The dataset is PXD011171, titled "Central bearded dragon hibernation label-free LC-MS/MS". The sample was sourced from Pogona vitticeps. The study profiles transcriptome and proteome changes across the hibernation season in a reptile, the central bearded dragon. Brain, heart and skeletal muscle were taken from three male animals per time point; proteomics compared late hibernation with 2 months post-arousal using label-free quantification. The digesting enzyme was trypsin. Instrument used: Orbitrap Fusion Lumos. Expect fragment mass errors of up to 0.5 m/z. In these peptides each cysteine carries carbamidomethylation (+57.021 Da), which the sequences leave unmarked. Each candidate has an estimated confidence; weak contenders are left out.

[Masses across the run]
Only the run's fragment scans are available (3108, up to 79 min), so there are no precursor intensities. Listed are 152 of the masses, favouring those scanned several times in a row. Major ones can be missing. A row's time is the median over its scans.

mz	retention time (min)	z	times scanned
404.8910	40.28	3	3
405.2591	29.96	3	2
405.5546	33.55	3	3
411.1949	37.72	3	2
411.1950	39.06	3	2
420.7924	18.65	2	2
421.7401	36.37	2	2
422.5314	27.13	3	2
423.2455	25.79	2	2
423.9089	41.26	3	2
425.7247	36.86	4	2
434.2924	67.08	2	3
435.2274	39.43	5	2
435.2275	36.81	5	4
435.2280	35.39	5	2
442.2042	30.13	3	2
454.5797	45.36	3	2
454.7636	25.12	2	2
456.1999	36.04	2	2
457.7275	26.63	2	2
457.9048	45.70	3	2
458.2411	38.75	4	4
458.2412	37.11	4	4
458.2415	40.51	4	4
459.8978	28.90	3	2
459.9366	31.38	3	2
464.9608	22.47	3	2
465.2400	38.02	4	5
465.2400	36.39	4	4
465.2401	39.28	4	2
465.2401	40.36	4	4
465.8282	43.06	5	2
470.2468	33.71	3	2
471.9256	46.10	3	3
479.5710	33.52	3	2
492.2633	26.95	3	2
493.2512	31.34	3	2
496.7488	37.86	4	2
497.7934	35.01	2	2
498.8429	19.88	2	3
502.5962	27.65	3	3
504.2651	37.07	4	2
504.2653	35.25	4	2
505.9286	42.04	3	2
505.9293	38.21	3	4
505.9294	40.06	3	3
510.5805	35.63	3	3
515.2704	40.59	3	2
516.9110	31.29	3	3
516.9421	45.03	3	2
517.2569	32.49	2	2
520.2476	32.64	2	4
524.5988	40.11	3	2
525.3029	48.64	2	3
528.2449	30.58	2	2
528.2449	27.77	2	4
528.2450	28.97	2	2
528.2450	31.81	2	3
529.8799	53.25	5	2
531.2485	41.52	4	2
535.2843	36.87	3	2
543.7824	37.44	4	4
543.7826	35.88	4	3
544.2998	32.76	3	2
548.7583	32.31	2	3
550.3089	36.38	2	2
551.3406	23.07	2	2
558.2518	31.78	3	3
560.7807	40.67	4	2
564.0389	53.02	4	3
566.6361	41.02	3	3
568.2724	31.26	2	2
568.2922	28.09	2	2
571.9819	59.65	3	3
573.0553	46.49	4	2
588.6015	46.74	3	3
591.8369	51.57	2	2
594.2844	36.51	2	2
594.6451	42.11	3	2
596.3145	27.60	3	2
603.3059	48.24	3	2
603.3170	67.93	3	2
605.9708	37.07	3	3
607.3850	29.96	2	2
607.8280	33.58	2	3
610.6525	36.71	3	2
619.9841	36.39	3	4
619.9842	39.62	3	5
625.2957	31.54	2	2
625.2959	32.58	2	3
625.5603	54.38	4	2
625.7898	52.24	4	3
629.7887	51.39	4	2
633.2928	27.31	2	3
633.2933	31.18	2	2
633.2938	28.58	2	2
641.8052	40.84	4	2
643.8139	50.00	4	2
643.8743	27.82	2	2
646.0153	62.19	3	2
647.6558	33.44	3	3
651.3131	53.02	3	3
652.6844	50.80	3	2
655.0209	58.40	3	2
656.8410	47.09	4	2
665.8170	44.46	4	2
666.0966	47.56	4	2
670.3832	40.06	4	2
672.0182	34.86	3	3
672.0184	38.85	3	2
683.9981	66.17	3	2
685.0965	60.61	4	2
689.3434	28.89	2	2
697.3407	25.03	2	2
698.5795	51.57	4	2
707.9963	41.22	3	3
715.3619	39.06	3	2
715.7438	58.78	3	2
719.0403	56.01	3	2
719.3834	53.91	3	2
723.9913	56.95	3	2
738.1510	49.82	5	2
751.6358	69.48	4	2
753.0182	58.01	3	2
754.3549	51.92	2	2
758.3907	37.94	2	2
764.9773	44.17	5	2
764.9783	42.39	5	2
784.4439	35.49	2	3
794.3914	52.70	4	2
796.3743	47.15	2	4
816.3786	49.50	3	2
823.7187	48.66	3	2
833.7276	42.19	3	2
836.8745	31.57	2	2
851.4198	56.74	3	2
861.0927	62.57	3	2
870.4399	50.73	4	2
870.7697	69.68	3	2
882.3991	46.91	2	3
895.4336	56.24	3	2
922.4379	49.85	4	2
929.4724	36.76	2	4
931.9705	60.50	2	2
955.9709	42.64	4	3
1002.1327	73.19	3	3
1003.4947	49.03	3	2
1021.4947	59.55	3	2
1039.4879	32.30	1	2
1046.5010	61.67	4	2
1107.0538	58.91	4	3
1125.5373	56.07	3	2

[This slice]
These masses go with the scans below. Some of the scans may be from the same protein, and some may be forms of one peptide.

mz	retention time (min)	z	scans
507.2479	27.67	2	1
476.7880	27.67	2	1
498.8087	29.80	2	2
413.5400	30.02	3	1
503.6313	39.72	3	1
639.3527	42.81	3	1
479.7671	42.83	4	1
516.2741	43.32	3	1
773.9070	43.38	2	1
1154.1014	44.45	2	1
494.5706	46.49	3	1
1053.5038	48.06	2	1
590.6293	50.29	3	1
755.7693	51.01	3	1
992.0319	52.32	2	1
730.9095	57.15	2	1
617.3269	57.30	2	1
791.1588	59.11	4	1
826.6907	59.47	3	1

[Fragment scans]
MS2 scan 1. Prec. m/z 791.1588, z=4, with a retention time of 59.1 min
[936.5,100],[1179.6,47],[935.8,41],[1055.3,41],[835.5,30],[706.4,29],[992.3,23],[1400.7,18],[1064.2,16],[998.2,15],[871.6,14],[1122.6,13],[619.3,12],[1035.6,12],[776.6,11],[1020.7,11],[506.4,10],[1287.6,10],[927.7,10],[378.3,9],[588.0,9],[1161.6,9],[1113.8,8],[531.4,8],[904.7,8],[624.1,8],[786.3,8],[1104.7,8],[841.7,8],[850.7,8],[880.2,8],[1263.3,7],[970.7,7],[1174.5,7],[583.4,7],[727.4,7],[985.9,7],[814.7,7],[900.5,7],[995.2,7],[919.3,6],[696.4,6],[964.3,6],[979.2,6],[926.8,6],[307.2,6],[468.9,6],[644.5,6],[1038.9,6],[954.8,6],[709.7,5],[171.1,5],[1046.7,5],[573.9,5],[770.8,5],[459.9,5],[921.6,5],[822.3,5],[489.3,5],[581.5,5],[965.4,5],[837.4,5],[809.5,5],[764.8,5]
Leading candidate: AVEQKACNCLLLKVNQIGSVTESIQACK
How sure: 0.99
Protein: Beta-enolase (ENO3, A0ABM5EJR9)
Peak assignments: 171.1 is b2; 307.2 is y2; 378.3 is y3; 468.9 is y8++; 489.3 is y4-NH3; 506.4 is y4; 531.4 is b9++; 588.0 is b10++; 619.3 is y5; 624.1 is b16+++; 644.5 is b11++; 706.4 is y6; 776.6 is b21+++; 814.7 is b14++; 835.5 is y7; 871.6 is b15++; 935.8 is b16++; 936.5 is y8; 992.3 is b17++; 998.2 is y26+++; 1020.7 is b18++; 1035.6 is y9; 1055.3 is b19-H2O++; 1064.2 is b19++; 1113.8 is b20++; 1122.6 is y10; 1161.6 is y11-H2O; 1174.5 is b10; 1179.6 is y11; 1263.3 is b23-H2O++; 1287.6 is b11; 1400.7 is b12

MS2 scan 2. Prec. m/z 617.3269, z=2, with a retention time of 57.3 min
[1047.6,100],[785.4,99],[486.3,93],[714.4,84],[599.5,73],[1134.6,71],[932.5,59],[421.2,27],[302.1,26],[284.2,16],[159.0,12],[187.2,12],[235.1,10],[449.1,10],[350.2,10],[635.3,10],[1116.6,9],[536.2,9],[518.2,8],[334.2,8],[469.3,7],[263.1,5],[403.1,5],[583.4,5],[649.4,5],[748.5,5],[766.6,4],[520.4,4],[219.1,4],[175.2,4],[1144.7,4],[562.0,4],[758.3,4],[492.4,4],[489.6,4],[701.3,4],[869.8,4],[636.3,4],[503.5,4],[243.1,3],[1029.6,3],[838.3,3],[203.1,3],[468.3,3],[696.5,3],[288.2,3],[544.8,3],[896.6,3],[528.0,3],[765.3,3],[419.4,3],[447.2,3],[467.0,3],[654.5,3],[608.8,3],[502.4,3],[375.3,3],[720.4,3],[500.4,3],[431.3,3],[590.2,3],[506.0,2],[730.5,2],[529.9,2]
Leading candidate: VSDFADIPTLR
How sure: 0.99
Protein: Mimecan (OGN, A0A6J0UNM0)
Peak assignments: 159.0 is a2; 175.2 is y1; 187.2 is b2; 284.2 is b3-H2O; 288.2 is y2; 302.1 is b3; 421.2 is a4; 431.3 is b4-H2O; 449.1 is b4; 467.0 is y8++; 468.3 is y4-H2O; 469.3 is y4-NH3; 486.3 is y4; 502.4 is b5-H2O; 520.4 is b5; 599.5 is y5; 635.3 is b6; 636.3 is b6 iso1; 696.5 is y6-H2O; 714.4 is y6; 720.4 is a7; 748.5 is b7; 785.4 is y7; 932.5 is y8; 1029.6 is y9-H2O; 1047.6 is y9; 1116.6 is y10-H2O; 1134.6 is y10

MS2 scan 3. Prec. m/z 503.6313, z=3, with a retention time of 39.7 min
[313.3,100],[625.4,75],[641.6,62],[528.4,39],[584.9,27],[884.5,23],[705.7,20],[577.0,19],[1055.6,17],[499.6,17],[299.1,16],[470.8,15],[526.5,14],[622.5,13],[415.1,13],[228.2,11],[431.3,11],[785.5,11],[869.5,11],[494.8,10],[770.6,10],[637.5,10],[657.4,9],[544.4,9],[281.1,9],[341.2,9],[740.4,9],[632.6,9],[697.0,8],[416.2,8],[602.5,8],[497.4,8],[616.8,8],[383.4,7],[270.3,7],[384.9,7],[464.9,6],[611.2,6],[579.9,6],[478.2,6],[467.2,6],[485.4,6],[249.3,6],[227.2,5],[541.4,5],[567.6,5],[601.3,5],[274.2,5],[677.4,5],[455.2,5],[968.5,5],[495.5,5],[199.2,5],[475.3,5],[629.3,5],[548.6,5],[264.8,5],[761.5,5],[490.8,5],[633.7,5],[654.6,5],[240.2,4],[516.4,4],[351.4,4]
Leading candidate: VKILSVEDPPQRK
How sure: 0.99
Protein: Electron transfer flavoprotein subunit beta (ETFB, A0ABM5ET46)
Peak assignments: 228.2 is b2; 264.8 is y4++; 313.3 is a3; 341.2 is b3; 431.3 is y3; 470.8 is y12+++; 528.4 is y4 or y9++; 541.4 is b5; 584.9 is y10++; 622.5 is b6-H2O; 625.4 is y5; 632.6 is y11-H2O++; 641.6 is y11++; 705.7 is y12++; 740.4 is y6; 869.5 is y7; 884.5 is b8; 968.5 is y8; 1055.6 is y9

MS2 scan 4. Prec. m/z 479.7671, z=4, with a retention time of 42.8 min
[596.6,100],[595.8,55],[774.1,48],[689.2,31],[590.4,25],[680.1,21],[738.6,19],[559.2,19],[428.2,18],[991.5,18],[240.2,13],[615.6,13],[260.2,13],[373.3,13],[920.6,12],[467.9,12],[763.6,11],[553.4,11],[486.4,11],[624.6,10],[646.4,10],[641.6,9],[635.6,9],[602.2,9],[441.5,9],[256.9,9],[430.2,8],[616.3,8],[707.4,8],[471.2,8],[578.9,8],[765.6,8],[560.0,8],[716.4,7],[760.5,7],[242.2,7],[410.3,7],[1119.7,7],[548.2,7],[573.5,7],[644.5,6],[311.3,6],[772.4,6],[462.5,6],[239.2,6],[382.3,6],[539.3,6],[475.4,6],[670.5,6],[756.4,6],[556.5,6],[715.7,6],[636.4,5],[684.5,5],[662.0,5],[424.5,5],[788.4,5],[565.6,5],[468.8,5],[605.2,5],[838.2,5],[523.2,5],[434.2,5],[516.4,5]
Leading candidate: IQKAVEQKACNCLLLK
How sure: 0.99
Protein: Beta-enolase (ENO3, A0ABM5EJR9)
Peak assignments: 260.2 is y2; 373.3 is y3; 486.4 is y4; 559.2 is y14+++; 578.9 is b10++; 595.8 is y15-H2O+++; 624.6 is y10++; 646.4 is y5; 680.1 is y11-H2O++; 689.2 is y11++; 738.6 is y12++; 760.5 is y6; 763.6 is b13-H2O++; 772.4 is b13++; 774.1 is y13++; 838.2 is y14++; 920.6 is y7; 991.5 is y8; 1119.7 is y9

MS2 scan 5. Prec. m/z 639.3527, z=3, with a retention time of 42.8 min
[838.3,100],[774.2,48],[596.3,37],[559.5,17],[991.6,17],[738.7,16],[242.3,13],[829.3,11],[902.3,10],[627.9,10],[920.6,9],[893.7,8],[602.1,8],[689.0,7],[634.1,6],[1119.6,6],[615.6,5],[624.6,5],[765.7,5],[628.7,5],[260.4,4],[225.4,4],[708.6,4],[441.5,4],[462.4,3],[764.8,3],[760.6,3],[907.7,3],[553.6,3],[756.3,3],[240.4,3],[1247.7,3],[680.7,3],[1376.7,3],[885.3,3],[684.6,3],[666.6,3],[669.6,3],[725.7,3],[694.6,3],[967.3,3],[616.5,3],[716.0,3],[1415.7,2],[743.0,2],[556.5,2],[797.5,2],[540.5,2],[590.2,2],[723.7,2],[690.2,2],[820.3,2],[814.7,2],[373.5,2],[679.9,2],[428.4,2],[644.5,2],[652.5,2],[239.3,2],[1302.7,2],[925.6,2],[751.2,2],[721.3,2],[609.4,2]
Same neutral mass as scan 4, at another charge and at about the same time. The peaks in common include scan 4's y7, y8, y9, y10++, y11++, y12++, y13++ and y14++.
Leading candidate: IQKAVEQKACNCLLLK
How sure: 0.99
Protein: Beta-enolase (ENO3, A0ABM5EJR9)
Peak assignments: 242.3 is b2 or y2-H2O; 260.4 is y2; 373.5 is y3; 441.5 is b4; 540.5 is b5; 624.6 is y10++; 669.6 is b6; 689.0 is y11++; 716.0 is b12++; 738.7 is y12++; 760.6 is y6; 774.2 is y13++; 797.5 is b7; 829.3 is b14++ or y14-H2O++; 838.3 is y14++; 902.3 is y15++; 907.7 is b8-H2O; 920.6 is y7; 925.6 is b8; 991.6 is y8; 1119.6 is y9; 1247.7 is y10; 1376.7 is y11

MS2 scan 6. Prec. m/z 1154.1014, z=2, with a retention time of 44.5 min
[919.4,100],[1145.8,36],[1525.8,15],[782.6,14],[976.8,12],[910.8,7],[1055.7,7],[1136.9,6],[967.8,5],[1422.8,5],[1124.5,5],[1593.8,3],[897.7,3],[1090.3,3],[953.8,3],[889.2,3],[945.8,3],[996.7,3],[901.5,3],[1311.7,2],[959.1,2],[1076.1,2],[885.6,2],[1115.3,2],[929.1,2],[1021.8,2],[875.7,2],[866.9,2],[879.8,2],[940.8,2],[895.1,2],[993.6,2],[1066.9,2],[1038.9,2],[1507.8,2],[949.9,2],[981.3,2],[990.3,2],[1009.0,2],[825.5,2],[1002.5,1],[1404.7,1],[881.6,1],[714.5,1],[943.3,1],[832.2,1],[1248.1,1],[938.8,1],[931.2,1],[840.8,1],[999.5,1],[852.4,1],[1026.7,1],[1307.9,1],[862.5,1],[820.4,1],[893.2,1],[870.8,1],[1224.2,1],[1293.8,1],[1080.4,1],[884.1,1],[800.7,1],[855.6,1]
Leading candidate: EILDSRGNPTVEVDLHTAKGR
How sure: 0.99
Protein: Beta-enolase (ENO3, A0ABM5EJR9)
Peak assignments: 782.6 is y7; 885.6 is b8; 897.7 is y8; 919.4 is y17++; 976.8 is y18++; 996.7 is y9; 1055.7 is a10; 1311.7 is b12; 1422.8 is y13; 1525.8 is b14; 1593.8 is y15

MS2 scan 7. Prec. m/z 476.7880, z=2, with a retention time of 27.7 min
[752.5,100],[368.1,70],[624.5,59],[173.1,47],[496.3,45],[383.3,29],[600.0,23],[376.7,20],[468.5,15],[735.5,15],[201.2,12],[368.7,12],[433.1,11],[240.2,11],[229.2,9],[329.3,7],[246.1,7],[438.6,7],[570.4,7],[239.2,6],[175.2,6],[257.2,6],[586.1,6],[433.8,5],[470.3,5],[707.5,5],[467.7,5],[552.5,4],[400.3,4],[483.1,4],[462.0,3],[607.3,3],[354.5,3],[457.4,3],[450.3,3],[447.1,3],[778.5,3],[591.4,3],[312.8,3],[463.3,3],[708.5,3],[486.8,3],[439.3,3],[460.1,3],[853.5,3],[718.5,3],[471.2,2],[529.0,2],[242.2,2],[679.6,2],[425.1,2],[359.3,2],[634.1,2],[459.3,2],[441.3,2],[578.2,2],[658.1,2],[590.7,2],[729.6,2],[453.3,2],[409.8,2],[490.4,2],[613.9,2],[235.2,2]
Leading candidate: SIQKIHAR
How sure: 0.99
Protein: Beta-enolase (ENO3, A0ABM5EJR9)
Peak assignments: 173.1 is a2; 175.2 is y1; 201.2 is b2; 229.2 is y2-NH3 or b4++; 246.1 is y2; 312.8 is y5++; 329.3 is b3; 376.7 is y6++; 383.3 is y3; 457.4 is b4; 496.3 is y4; 552.5 is b5-H2O; 570.4 is b5; 624.5 is y5; 707.5 is b6; 708.5 is b6 iso1; 735.5 is y6-NH3; 752.5 is y6; 778.5 is b7

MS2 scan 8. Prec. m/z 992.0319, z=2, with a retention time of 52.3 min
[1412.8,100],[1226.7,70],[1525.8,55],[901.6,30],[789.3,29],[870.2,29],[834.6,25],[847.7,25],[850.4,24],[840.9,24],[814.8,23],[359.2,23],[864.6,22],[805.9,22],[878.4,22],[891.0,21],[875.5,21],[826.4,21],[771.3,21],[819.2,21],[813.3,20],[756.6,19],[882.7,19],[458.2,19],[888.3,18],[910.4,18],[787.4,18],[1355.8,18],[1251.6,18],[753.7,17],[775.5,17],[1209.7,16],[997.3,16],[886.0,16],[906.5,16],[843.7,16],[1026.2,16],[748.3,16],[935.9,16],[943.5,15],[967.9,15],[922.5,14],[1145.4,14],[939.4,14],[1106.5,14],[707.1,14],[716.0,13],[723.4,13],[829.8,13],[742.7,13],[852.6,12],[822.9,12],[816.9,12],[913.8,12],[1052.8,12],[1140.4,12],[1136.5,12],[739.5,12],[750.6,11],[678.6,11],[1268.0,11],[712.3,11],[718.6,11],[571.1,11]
Leading candidate: IMNVIGEPIDERGPITTK
How sure: 0.99
Protein: ATP synthase subunit beta (ATP5F1B, A0A6J0SV67)
Peak assignments: 359.2 is b3; 458.2 is b4; 678.6 is y12++; 707.1 is y13++; 870.2 is y16++; 901.6 is y8; 1209.7 is y11-NH3; 1226.7 is y11; 1355.8 is y12; 1412.8 is y13; 1525.8 is y14

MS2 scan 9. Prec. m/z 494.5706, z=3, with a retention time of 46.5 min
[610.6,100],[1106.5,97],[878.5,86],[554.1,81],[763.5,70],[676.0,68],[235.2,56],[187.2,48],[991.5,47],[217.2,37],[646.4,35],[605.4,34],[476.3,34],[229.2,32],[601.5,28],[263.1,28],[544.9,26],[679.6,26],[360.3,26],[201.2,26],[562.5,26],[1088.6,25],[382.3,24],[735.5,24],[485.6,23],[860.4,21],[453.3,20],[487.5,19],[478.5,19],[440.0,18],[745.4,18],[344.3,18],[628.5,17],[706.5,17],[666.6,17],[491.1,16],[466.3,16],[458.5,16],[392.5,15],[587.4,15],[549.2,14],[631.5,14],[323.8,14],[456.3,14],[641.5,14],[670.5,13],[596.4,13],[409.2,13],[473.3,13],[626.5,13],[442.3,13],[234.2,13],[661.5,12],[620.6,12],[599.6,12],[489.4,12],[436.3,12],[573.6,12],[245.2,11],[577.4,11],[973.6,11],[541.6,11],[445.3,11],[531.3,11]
Leading candidate: MMIDLDGTENKSK
How sure: 0.99
Protein: Beta-enolase (ENO3, A0ABM5EJR9)
Peak assignments: 234.2 is y2; 235.2 is a2; 263.1 is b2; 360.3 is b6++; 382.3 is y7++; 440.0 is y8++; 476.3 is y4; 554.1 is y10++; 587.4 is y5-H2O; 605.4 is y5; 610.6 is y11++; 676.0 is y12++; 706.5 is y6; 745.4 is y7-H2O; 763.5 is y7; 878.5 is y8; 973.6 is y9-H2O; 991.5 is y9; 1088.6 is y10-H2O; 1106.5 is y10

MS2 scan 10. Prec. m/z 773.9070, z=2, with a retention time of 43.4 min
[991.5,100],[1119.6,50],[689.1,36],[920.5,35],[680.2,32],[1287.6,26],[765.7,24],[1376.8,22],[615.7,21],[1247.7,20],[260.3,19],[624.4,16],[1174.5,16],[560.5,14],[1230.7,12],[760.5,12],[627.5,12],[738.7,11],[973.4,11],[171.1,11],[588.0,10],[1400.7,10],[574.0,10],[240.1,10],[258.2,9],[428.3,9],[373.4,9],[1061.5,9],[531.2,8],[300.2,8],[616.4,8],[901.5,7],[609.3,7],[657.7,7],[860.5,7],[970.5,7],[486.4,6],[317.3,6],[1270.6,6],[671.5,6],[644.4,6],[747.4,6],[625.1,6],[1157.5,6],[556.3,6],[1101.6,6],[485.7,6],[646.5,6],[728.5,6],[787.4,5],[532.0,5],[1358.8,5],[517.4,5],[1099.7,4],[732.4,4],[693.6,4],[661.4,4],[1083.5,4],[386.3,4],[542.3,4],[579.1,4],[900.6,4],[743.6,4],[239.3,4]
Relative to scan 5, the neutral mass is about 369.24 Da lighter. Shared peaks include that scan's y7, y8, y9, y10, y10++, y11, y11++ and y12++. Moved by the same mass, divided by the ion's charge: scan 5's b5 to 171.1 (b2 here), b6 to 300.2 (b3 here), b7 to 428.3 (b4 here), b8 to 556.3 (b5 here), b12++ to 531.2 (b9++ here).
Leading candidate: AVEQKACNCLLLK
How sure: 0.99
Protein: Beta-enolase (ENO3, A0ABM5EJR9)
Peak assignments: 171.1 is b2; 260.3 is y2; 300.2 is b3; 373.4 is y3; 428.3 is b4; 486.4 is y4; 531.2 is b9++; 556.3 is b5; 560.5 is y9++; 588.0 is b10++; 609.3 is b6-H2O; 624.4 is y10++; 627.5 is b6; 644.4 is b11++; 646.5 is y5; 689.1 is y11++; 738.7 is y12++; 743.6 is y6-NH3; 760.5 is y6; 787.4 is b7; 901.5 is b8; 920.5 is y7; 991.5 is y8; 1061.5 is b9; 1101.6 is y9-H2O; 1119.6 is y9; 1157.5 is b10-NH3; 1174.5 is b10; 1230.7 is y10-NH3; 1247.7 is y10; 1270.6 is b11-NH3; 1287.6 is b11; 1358.8 is y11-H2O; 1376.8 is y11; 1400.7 is b12

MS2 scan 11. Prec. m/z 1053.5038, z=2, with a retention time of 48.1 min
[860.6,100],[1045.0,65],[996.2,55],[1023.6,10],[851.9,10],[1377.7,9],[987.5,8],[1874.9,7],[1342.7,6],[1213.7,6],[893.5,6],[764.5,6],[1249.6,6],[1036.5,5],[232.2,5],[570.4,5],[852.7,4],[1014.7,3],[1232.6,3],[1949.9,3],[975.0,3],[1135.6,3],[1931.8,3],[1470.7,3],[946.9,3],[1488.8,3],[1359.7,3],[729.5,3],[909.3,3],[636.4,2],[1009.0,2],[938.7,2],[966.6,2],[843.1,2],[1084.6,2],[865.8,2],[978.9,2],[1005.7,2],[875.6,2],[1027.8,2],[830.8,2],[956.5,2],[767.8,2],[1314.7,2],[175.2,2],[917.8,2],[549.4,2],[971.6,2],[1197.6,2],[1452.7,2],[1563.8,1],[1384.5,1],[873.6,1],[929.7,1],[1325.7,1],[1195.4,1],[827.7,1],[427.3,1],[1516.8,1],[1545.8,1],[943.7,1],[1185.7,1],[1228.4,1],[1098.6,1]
Leading candidate: no confident match

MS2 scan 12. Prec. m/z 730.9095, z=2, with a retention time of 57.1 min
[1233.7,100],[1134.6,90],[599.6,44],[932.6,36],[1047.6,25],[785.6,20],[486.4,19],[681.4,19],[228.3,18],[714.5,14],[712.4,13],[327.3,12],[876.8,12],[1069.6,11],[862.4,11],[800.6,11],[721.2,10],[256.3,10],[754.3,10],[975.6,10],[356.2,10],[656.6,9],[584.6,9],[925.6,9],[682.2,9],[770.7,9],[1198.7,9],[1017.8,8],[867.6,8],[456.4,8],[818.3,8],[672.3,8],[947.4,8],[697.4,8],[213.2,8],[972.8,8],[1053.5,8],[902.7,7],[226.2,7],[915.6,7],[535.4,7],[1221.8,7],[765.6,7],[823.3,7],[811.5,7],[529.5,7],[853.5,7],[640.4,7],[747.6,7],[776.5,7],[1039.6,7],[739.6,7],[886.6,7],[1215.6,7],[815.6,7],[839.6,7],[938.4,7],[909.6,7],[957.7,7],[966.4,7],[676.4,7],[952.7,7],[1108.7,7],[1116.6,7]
Relative to scan 2, this peptide measures about 227.17 Da heavier. Shared peaks include that scan's y4, y5, y6, y7, y8, y9 and y10. Moved by the same mass: that scan's b3 to 529.5 (b5 here), b4 to 676.4 (b6 here), b5 to 747.6 (b7 here), b6 to 862.4 (b8 here), b7 to 975.6 (b9 here).
Leading candidate: VKVSDFADIPTLR
How sure: 0.99
Protein: Mimecan (OGN, A0A6J0UNM0)
Peak assignments: 228.3 is b2; 327.3 is b3; 486.4 is y4; 529.5 is b5; 599.6 is y5; 676.4 is b6; 681.4 is y12++; 697.4 is y6-NH3; 714.5 is y6; 747.6 is b7; 785.6 is y7; 862.4 is b8; 915.6 is y8-NH3; 932.6 is y8; 957.7 is b9-H2O; 975.6 is b9; 1047.6 is y9; 1116.6 is y10-H2O; 1134.6 is y10; 1233.7 is y11

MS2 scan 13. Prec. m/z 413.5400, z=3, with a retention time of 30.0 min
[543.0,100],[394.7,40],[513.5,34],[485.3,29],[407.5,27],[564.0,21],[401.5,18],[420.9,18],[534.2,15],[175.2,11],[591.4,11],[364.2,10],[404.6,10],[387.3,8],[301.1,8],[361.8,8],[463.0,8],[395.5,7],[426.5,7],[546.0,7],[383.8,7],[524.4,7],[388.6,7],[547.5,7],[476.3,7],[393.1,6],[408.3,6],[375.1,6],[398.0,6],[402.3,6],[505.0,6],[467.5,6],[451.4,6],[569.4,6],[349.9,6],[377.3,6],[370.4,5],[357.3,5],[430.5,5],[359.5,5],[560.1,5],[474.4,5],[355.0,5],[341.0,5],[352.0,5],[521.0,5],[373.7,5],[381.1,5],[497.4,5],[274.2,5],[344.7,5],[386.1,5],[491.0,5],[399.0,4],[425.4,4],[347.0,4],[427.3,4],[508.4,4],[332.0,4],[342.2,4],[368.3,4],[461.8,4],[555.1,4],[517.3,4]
Leading candidate: GPDECRHIVR
How sure: 0.99
Protein: 14 kDa phosphohistidine phosphatase-like (LOC110090928, A0A6J0VCB4)
Peak assignments: 175.2 is y1; 274.2 is y2; 387.3 is y3; 394.7 is y9+++; 420.9 is y6++; 485.3 is y7++; 543.0 is y8++; 591.4 is y9++

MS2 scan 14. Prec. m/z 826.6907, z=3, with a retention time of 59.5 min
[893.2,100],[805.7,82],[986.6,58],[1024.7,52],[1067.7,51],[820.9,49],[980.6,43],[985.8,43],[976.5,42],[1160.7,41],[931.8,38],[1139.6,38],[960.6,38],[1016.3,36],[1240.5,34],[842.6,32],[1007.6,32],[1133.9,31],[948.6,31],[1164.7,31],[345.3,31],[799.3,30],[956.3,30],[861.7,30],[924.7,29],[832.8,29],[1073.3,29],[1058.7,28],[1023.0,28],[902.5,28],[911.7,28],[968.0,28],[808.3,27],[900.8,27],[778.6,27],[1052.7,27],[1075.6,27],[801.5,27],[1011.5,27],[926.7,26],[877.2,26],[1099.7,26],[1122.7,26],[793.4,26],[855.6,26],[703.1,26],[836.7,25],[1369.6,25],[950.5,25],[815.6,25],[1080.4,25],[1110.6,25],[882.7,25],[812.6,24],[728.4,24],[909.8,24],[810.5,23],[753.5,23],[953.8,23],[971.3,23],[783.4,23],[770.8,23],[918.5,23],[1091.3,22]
Leading candidate: SAGEYWTENAETYEM(ox)SFYKR
How sure: 0.99
Protein: Voltage-dependent calcium channel subunit alpha-2/delta-1 isoform X1 (CACNA2D1, A0ABM5GGN8)
Peak assignments: 345.3 is b4; 820.9 is precursor-H2O+++; 842.6 is y13++; 893.2 is y14++; 976.5 is y7; 985.8 is y15++; 1058.7 is y16-H2O++; 1067.7 is y16++; 1139.6 is y8; 1160.7 is y18++; 1240.5 is y9; 1369.6 is y10

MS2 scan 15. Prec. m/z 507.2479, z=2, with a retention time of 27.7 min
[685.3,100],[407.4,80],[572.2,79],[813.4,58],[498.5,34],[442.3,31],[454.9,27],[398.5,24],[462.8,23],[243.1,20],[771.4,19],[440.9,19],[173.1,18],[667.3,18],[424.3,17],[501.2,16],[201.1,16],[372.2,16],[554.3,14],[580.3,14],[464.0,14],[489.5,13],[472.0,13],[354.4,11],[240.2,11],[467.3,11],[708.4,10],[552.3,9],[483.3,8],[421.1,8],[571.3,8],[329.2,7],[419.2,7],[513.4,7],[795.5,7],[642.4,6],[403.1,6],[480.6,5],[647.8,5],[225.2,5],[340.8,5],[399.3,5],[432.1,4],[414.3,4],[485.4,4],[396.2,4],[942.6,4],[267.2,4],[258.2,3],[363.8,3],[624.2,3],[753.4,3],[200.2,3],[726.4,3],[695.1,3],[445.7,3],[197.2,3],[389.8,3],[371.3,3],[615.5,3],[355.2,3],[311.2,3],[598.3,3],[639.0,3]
Leading candidate: AEKLAEEHS
How sure: 0.99
Protein: ATP synthase subunit beta (ATP5F1B, A0A6J0SV67)
Peak assignments: 173.1 is a2; 201.1 is b2; 225.2 is y2-H2O; 243.1 is y2; 311.2 is b3-H2O; 329.2 is b3; 372.2 is y3; 407.4 is y7++; 414.3 is a4; 424.3 is b4-H2O; 442.3 is b4; 454.9 is b8++; 462.8 is y8-H2O++; 472.0 is y8++; 483.3 is y4-H2O; 498.5 is precursor-H2O++; 501.2 is y4; 513.4 is b5; 554.3 is y5-H2O; 572.2 is y5; 642.4 is b6; 667.3 is y6-H2O; 685.3 is y6; 753.4 is b7-H2O; 771.4 is b7; 795.5 is y7-H2O; 813.4 is y7; 942.6 is y8

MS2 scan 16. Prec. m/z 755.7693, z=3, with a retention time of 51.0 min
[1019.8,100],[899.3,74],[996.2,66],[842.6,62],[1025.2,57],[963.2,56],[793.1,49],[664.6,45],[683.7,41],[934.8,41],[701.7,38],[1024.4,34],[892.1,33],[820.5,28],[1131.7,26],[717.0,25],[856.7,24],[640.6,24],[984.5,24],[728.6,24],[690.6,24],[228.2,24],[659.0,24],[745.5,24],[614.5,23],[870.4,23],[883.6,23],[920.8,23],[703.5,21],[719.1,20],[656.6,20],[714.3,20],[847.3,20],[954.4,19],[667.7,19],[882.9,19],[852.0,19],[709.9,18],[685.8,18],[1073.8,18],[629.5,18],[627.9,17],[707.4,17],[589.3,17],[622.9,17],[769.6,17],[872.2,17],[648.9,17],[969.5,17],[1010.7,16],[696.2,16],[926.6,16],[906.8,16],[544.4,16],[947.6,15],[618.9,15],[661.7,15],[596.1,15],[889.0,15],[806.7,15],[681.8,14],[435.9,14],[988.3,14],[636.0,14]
Leading candidate: VQIQIVGDDLTVTNPKRIQK
How sure: 0.99
Protein: Beta-enolase (ENO3, A0ABM5EJR9)
Peak assignments: 228.2 is b2; 544.4 is y4; 664.6 is b18+++; 769.6 is y6; 793.1 is y14++; 842.6 is y15++; 883.6 is y7; 899.3 is y16++; 963.2 is y17++; 984.5 is y8; 996.2 is b18++; 1019.8 is y18++

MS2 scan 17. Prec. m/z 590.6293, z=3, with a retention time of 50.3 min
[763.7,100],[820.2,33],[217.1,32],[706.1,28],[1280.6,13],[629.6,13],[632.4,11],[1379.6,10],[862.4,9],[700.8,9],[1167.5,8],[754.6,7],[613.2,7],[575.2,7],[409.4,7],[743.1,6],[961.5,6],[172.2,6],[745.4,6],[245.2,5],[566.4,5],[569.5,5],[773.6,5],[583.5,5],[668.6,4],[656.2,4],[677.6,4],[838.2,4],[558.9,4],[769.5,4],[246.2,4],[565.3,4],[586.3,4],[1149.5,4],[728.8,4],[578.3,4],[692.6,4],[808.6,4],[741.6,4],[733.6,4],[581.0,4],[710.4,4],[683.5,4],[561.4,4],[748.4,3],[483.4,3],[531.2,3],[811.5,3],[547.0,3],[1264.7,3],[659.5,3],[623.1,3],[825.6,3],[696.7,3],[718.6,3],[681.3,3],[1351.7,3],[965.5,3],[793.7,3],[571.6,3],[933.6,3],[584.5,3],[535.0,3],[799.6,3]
Leading candidate: MIDGESGDRTFTTLVK
How sure: 0.99
Protein: Voltage-dependent calcium channel subunit alpha-2/delta-1 isoform X1 (CACNA2D1, A0ABM5GGN8)
Peak assignments: 217.1 is a2; 245.2 is b2; 483.4 is y8++; 561.4 is y5; 569.5 is y10++; 677.6 is y12++; 706.1 is y13++ or b13++; 763.7 is y14++; 820.2 is y15++; 961.5 is b9; 965.5 is y8

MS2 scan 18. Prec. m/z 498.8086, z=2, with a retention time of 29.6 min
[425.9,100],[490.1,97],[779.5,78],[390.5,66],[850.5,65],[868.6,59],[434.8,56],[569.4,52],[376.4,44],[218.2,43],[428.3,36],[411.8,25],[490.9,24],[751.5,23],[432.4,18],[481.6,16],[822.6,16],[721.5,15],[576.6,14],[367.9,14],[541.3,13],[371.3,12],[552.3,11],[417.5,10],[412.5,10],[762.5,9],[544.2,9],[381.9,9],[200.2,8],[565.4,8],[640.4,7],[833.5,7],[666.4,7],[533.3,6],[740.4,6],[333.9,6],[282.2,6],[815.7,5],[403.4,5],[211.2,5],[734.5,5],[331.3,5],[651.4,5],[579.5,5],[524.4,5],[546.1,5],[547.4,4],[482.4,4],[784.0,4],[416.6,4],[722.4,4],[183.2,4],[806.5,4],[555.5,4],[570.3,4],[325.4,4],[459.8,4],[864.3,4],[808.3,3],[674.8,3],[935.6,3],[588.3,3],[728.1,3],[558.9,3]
Leading candidate: KFRHPLAK
How sure: 0.99
Protein: Beta-enolase (ENO3, A0ABM5EJR9)
Peak assignments: 200.2 is y2-H2O; 218.2 is y2; 331.3 is y3; 390.5 is b6++; 425.9 is b7++; 428.3 is y4; 432.4 is b3; 434.8 is y7++; 490.1 is precursor-H2O++; 541.3 is a4; 552.3 is b4-NH3; 565.4 is y5; 569.4 is b4; 570.3 is b4 iso1; 666.4 is b5; 721.5 is y6; 722.4 is y6 iso1; 751.5 is a6; 762.5 is b6-NH3; 779.5 is b6; 822.6 is a7; 833.5 is b7-NH3; 850.5 is b7; 868.6 is y7

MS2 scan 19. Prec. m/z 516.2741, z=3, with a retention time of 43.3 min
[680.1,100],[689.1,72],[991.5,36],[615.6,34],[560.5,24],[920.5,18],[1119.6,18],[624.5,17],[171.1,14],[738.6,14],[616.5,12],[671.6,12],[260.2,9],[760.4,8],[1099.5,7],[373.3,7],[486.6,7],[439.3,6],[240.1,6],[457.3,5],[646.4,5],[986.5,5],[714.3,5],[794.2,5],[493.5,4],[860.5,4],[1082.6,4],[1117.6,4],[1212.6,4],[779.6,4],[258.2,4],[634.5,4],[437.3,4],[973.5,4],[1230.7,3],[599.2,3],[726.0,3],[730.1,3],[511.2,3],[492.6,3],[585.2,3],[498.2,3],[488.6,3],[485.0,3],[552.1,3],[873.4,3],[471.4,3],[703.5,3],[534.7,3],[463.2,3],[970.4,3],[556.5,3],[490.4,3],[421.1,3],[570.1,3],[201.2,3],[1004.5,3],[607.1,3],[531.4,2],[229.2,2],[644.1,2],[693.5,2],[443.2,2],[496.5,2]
Same neutral mass as scan 10, in a different charge state and at about the same time. Shared peaks include that scan's y6, y7, y8, y9, y9++, y10++, y11++ and y12++.
Leading candidate: AVEQKACNCLLLK
How sure: 0.99
Protein: Beta-enolase (ENO3, A0ABM5EJR9)
Peak assignments: 171.1 is b2; 260.2 is y2; 373.3 is y3; 496.5 is y8++; 531.4 is b9++; 560.5 is y9++; 624.5 is y10++; 646.4 is y5; 680.1 is y11-H2O++; 689.1 is y11++; 738.6 is y12++; 760.4 is y6; 920.5 is y7; 991.5 is y8; 1119.6 is y9; 1230.7 is y10-NH3

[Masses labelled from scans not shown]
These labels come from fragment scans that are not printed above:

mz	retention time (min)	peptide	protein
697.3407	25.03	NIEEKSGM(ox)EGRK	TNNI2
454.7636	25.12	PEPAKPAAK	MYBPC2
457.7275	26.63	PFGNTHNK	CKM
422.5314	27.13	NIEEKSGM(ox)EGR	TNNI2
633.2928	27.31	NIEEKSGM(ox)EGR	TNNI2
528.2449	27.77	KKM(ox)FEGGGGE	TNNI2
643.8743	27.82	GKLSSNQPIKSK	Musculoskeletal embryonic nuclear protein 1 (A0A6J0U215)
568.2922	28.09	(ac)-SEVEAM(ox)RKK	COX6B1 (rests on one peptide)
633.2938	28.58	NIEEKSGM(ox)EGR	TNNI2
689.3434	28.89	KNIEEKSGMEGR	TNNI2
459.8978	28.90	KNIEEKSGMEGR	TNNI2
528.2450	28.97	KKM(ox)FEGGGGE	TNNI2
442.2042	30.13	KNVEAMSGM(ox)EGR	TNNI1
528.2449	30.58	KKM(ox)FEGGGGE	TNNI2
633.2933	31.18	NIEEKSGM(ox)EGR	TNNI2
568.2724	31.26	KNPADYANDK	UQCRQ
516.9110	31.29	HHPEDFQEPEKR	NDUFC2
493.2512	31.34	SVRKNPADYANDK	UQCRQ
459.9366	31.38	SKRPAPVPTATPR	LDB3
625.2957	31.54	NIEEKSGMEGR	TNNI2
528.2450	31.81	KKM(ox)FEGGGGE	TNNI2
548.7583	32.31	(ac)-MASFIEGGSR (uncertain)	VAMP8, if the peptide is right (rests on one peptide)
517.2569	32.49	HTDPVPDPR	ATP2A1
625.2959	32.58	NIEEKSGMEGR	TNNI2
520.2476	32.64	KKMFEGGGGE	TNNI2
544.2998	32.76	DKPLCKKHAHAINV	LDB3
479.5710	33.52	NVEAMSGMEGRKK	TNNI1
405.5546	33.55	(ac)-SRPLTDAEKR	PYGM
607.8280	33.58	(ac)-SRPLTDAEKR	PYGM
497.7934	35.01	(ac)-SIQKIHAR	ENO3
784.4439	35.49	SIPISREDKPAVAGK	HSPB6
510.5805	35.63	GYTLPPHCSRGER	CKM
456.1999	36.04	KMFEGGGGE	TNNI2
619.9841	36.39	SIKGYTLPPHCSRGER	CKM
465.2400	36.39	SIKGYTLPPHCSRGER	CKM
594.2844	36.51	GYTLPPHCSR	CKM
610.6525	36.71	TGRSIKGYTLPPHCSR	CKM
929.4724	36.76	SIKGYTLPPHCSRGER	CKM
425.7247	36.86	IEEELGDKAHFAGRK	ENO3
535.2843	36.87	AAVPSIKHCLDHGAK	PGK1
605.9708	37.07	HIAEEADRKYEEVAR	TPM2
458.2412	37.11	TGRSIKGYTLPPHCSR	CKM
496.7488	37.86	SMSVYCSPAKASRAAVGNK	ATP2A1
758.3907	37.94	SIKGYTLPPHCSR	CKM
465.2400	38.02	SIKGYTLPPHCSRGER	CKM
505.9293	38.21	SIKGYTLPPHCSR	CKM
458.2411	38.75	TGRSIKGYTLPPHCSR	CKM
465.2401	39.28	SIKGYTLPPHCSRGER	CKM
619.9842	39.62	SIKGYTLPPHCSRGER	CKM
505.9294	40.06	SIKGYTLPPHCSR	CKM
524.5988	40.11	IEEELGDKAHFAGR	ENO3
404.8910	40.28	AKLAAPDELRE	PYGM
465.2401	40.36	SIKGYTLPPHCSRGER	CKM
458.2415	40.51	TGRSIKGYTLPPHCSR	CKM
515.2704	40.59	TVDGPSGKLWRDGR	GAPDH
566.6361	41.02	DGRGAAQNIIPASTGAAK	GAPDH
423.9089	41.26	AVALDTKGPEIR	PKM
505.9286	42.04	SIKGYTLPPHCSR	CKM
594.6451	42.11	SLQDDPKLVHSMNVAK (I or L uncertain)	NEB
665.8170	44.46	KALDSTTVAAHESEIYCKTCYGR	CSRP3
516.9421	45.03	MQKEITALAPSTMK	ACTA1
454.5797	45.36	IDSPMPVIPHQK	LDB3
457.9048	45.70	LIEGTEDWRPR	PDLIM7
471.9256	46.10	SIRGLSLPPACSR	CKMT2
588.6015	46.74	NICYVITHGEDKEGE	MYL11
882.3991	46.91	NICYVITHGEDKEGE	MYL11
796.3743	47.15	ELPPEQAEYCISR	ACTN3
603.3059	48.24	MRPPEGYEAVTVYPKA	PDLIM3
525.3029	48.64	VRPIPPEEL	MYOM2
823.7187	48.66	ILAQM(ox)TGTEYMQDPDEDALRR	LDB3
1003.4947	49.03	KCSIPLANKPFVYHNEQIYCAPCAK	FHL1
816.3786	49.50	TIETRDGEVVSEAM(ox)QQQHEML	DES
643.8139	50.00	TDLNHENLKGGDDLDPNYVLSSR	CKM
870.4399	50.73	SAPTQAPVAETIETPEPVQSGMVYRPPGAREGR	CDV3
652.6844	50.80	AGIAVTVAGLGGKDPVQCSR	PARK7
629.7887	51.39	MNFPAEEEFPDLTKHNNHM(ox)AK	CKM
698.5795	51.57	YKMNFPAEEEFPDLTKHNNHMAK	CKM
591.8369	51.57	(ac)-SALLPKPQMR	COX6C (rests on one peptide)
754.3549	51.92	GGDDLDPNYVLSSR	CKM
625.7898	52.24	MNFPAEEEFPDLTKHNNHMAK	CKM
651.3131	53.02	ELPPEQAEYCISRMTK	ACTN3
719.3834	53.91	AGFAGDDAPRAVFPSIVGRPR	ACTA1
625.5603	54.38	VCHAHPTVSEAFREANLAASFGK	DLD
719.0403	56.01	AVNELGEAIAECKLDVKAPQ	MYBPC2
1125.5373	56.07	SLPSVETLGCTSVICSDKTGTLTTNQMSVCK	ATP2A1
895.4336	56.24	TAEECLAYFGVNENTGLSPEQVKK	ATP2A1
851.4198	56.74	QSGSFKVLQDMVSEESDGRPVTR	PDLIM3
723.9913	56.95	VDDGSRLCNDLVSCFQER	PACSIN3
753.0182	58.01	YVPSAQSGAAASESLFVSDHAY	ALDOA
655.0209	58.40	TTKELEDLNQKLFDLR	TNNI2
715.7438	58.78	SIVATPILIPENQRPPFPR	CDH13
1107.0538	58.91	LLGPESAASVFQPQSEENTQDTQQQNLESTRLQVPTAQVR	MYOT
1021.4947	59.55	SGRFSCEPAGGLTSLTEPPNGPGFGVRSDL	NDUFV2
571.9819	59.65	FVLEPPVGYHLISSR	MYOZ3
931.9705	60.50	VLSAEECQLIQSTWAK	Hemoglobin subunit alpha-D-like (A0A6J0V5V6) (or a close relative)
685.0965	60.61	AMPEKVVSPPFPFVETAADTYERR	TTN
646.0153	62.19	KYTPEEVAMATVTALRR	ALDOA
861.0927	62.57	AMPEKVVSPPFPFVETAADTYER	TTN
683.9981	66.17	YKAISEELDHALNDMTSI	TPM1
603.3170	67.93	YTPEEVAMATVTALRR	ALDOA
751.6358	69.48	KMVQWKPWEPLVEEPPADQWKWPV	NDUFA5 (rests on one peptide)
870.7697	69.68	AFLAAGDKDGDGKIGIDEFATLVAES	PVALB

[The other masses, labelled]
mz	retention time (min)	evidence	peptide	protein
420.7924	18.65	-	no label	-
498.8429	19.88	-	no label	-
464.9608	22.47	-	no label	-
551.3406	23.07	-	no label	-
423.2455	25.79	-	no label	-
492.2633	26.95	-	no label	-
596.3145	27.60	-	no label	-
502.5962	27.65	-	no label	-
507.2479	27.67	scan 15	AEKLAEEHS	ATP5F1B
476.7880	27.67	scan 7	SIQKIHAR	ENO3
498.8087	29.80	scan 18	KFRHPLAK	ENO3
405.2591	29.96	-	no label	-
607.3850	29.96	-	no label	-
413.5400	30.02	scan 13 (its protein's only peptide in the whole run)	GPDECRHIVR	14 kDa phosphohistidine phosphatase-like (A0A6J0VCB4) (rests on one peptide)
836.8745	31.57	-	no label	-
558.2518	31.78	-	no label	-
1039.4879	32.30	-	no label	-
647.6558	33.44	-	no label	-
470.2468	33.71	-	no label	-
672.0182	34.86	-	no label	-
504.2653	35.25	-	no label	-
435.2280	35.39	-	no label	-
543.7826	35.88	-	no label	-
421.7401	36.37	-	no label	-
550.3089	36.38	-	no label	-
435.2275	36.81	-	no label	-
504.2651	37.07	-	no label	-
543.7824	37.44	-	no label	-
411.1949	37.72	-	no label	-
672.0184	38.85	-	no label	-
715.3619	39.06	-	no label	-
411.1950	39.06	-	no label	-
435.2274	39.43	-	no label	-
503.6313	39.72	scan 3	VKILSVEDPPQRK	ETFB
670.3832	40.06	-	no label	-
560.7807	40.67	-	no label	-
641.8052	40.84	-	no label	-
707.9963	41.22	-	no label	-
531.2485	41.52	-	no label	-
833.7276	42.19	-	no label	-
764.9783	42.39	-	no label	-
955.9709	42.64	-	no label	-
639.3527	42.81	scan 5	IQKAVEQKACNCLLLK	ENO3
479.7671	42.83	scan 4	IQKAVEQKACNCLLLK	ENO3
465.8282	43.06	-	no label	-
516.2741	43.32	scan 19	AVEQKACNCLLLK	ENO3
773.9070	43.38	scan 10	AVEQKACNCLLLK	ENO3
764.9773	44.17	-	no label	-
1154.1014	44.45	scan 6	EILDSRGNPTVEVDLHTAKGR	ENO3
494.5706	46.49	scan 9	MMIDLDGTENKSK	ENO3
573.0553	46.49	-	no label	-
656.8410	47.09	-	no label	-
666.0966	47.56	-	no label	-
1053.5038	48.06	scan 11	no label	-
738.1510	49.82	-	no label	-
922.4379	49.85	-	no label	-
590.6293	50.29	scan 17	MIDGESGDRTFTTLVK	CACNA2D1
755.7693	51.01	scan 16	VQIQIVGDDLTVTNPKRIQK	ENO3
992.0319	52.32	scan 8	IMNVIGEPIDERGPITTK	ATP5F1B
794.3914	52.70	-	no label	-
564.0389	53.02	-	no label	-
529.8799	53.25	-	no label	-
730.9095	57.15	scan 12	VKVSDFADIPTLR	OGN
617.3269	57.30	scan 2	VSDFADIPTLR	OGN
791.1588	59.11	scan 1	AVEQKACNCLLLKVNQIGSVTESIQACK	ENO3
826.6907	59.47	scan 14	SAGEYWTENAETYEM(ox)SFYKR	CACNA2D1
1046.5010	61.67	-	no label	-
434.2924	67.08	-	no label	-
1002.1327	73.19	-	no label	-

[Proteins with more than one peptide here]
- Scans 1, 4, 5, 6, 7, 9, 10, 16, 18 and 19: 8 peptides of Beta-enolase (ENO3, A0ABM5EJR9). These scans cover residues 2-30, 93-105, 311-358 and 427-434 of its 434 residues.
- Scans 2 and 12: 2 peptides of Mimecan (OGN, A0A6J0UNM0). These scans cover residues 142-154 of its 307 residues.
- Scans 8 and 15: 2 peptides of ATP synthase subunit beta (ATP5F1B, A0A6J0SV67). These scans cover residues 147-164 and 523-531 of its 531 residues.
- Scans 14 and 17: 2 peptides of Voltage-dependent calcium channel subunit alpha-2/delta-1 isoform X1 (CACNA2D1, A0ABM5GGN8). These scans cover residues 582-597 and 749-768 of its 1116 residues.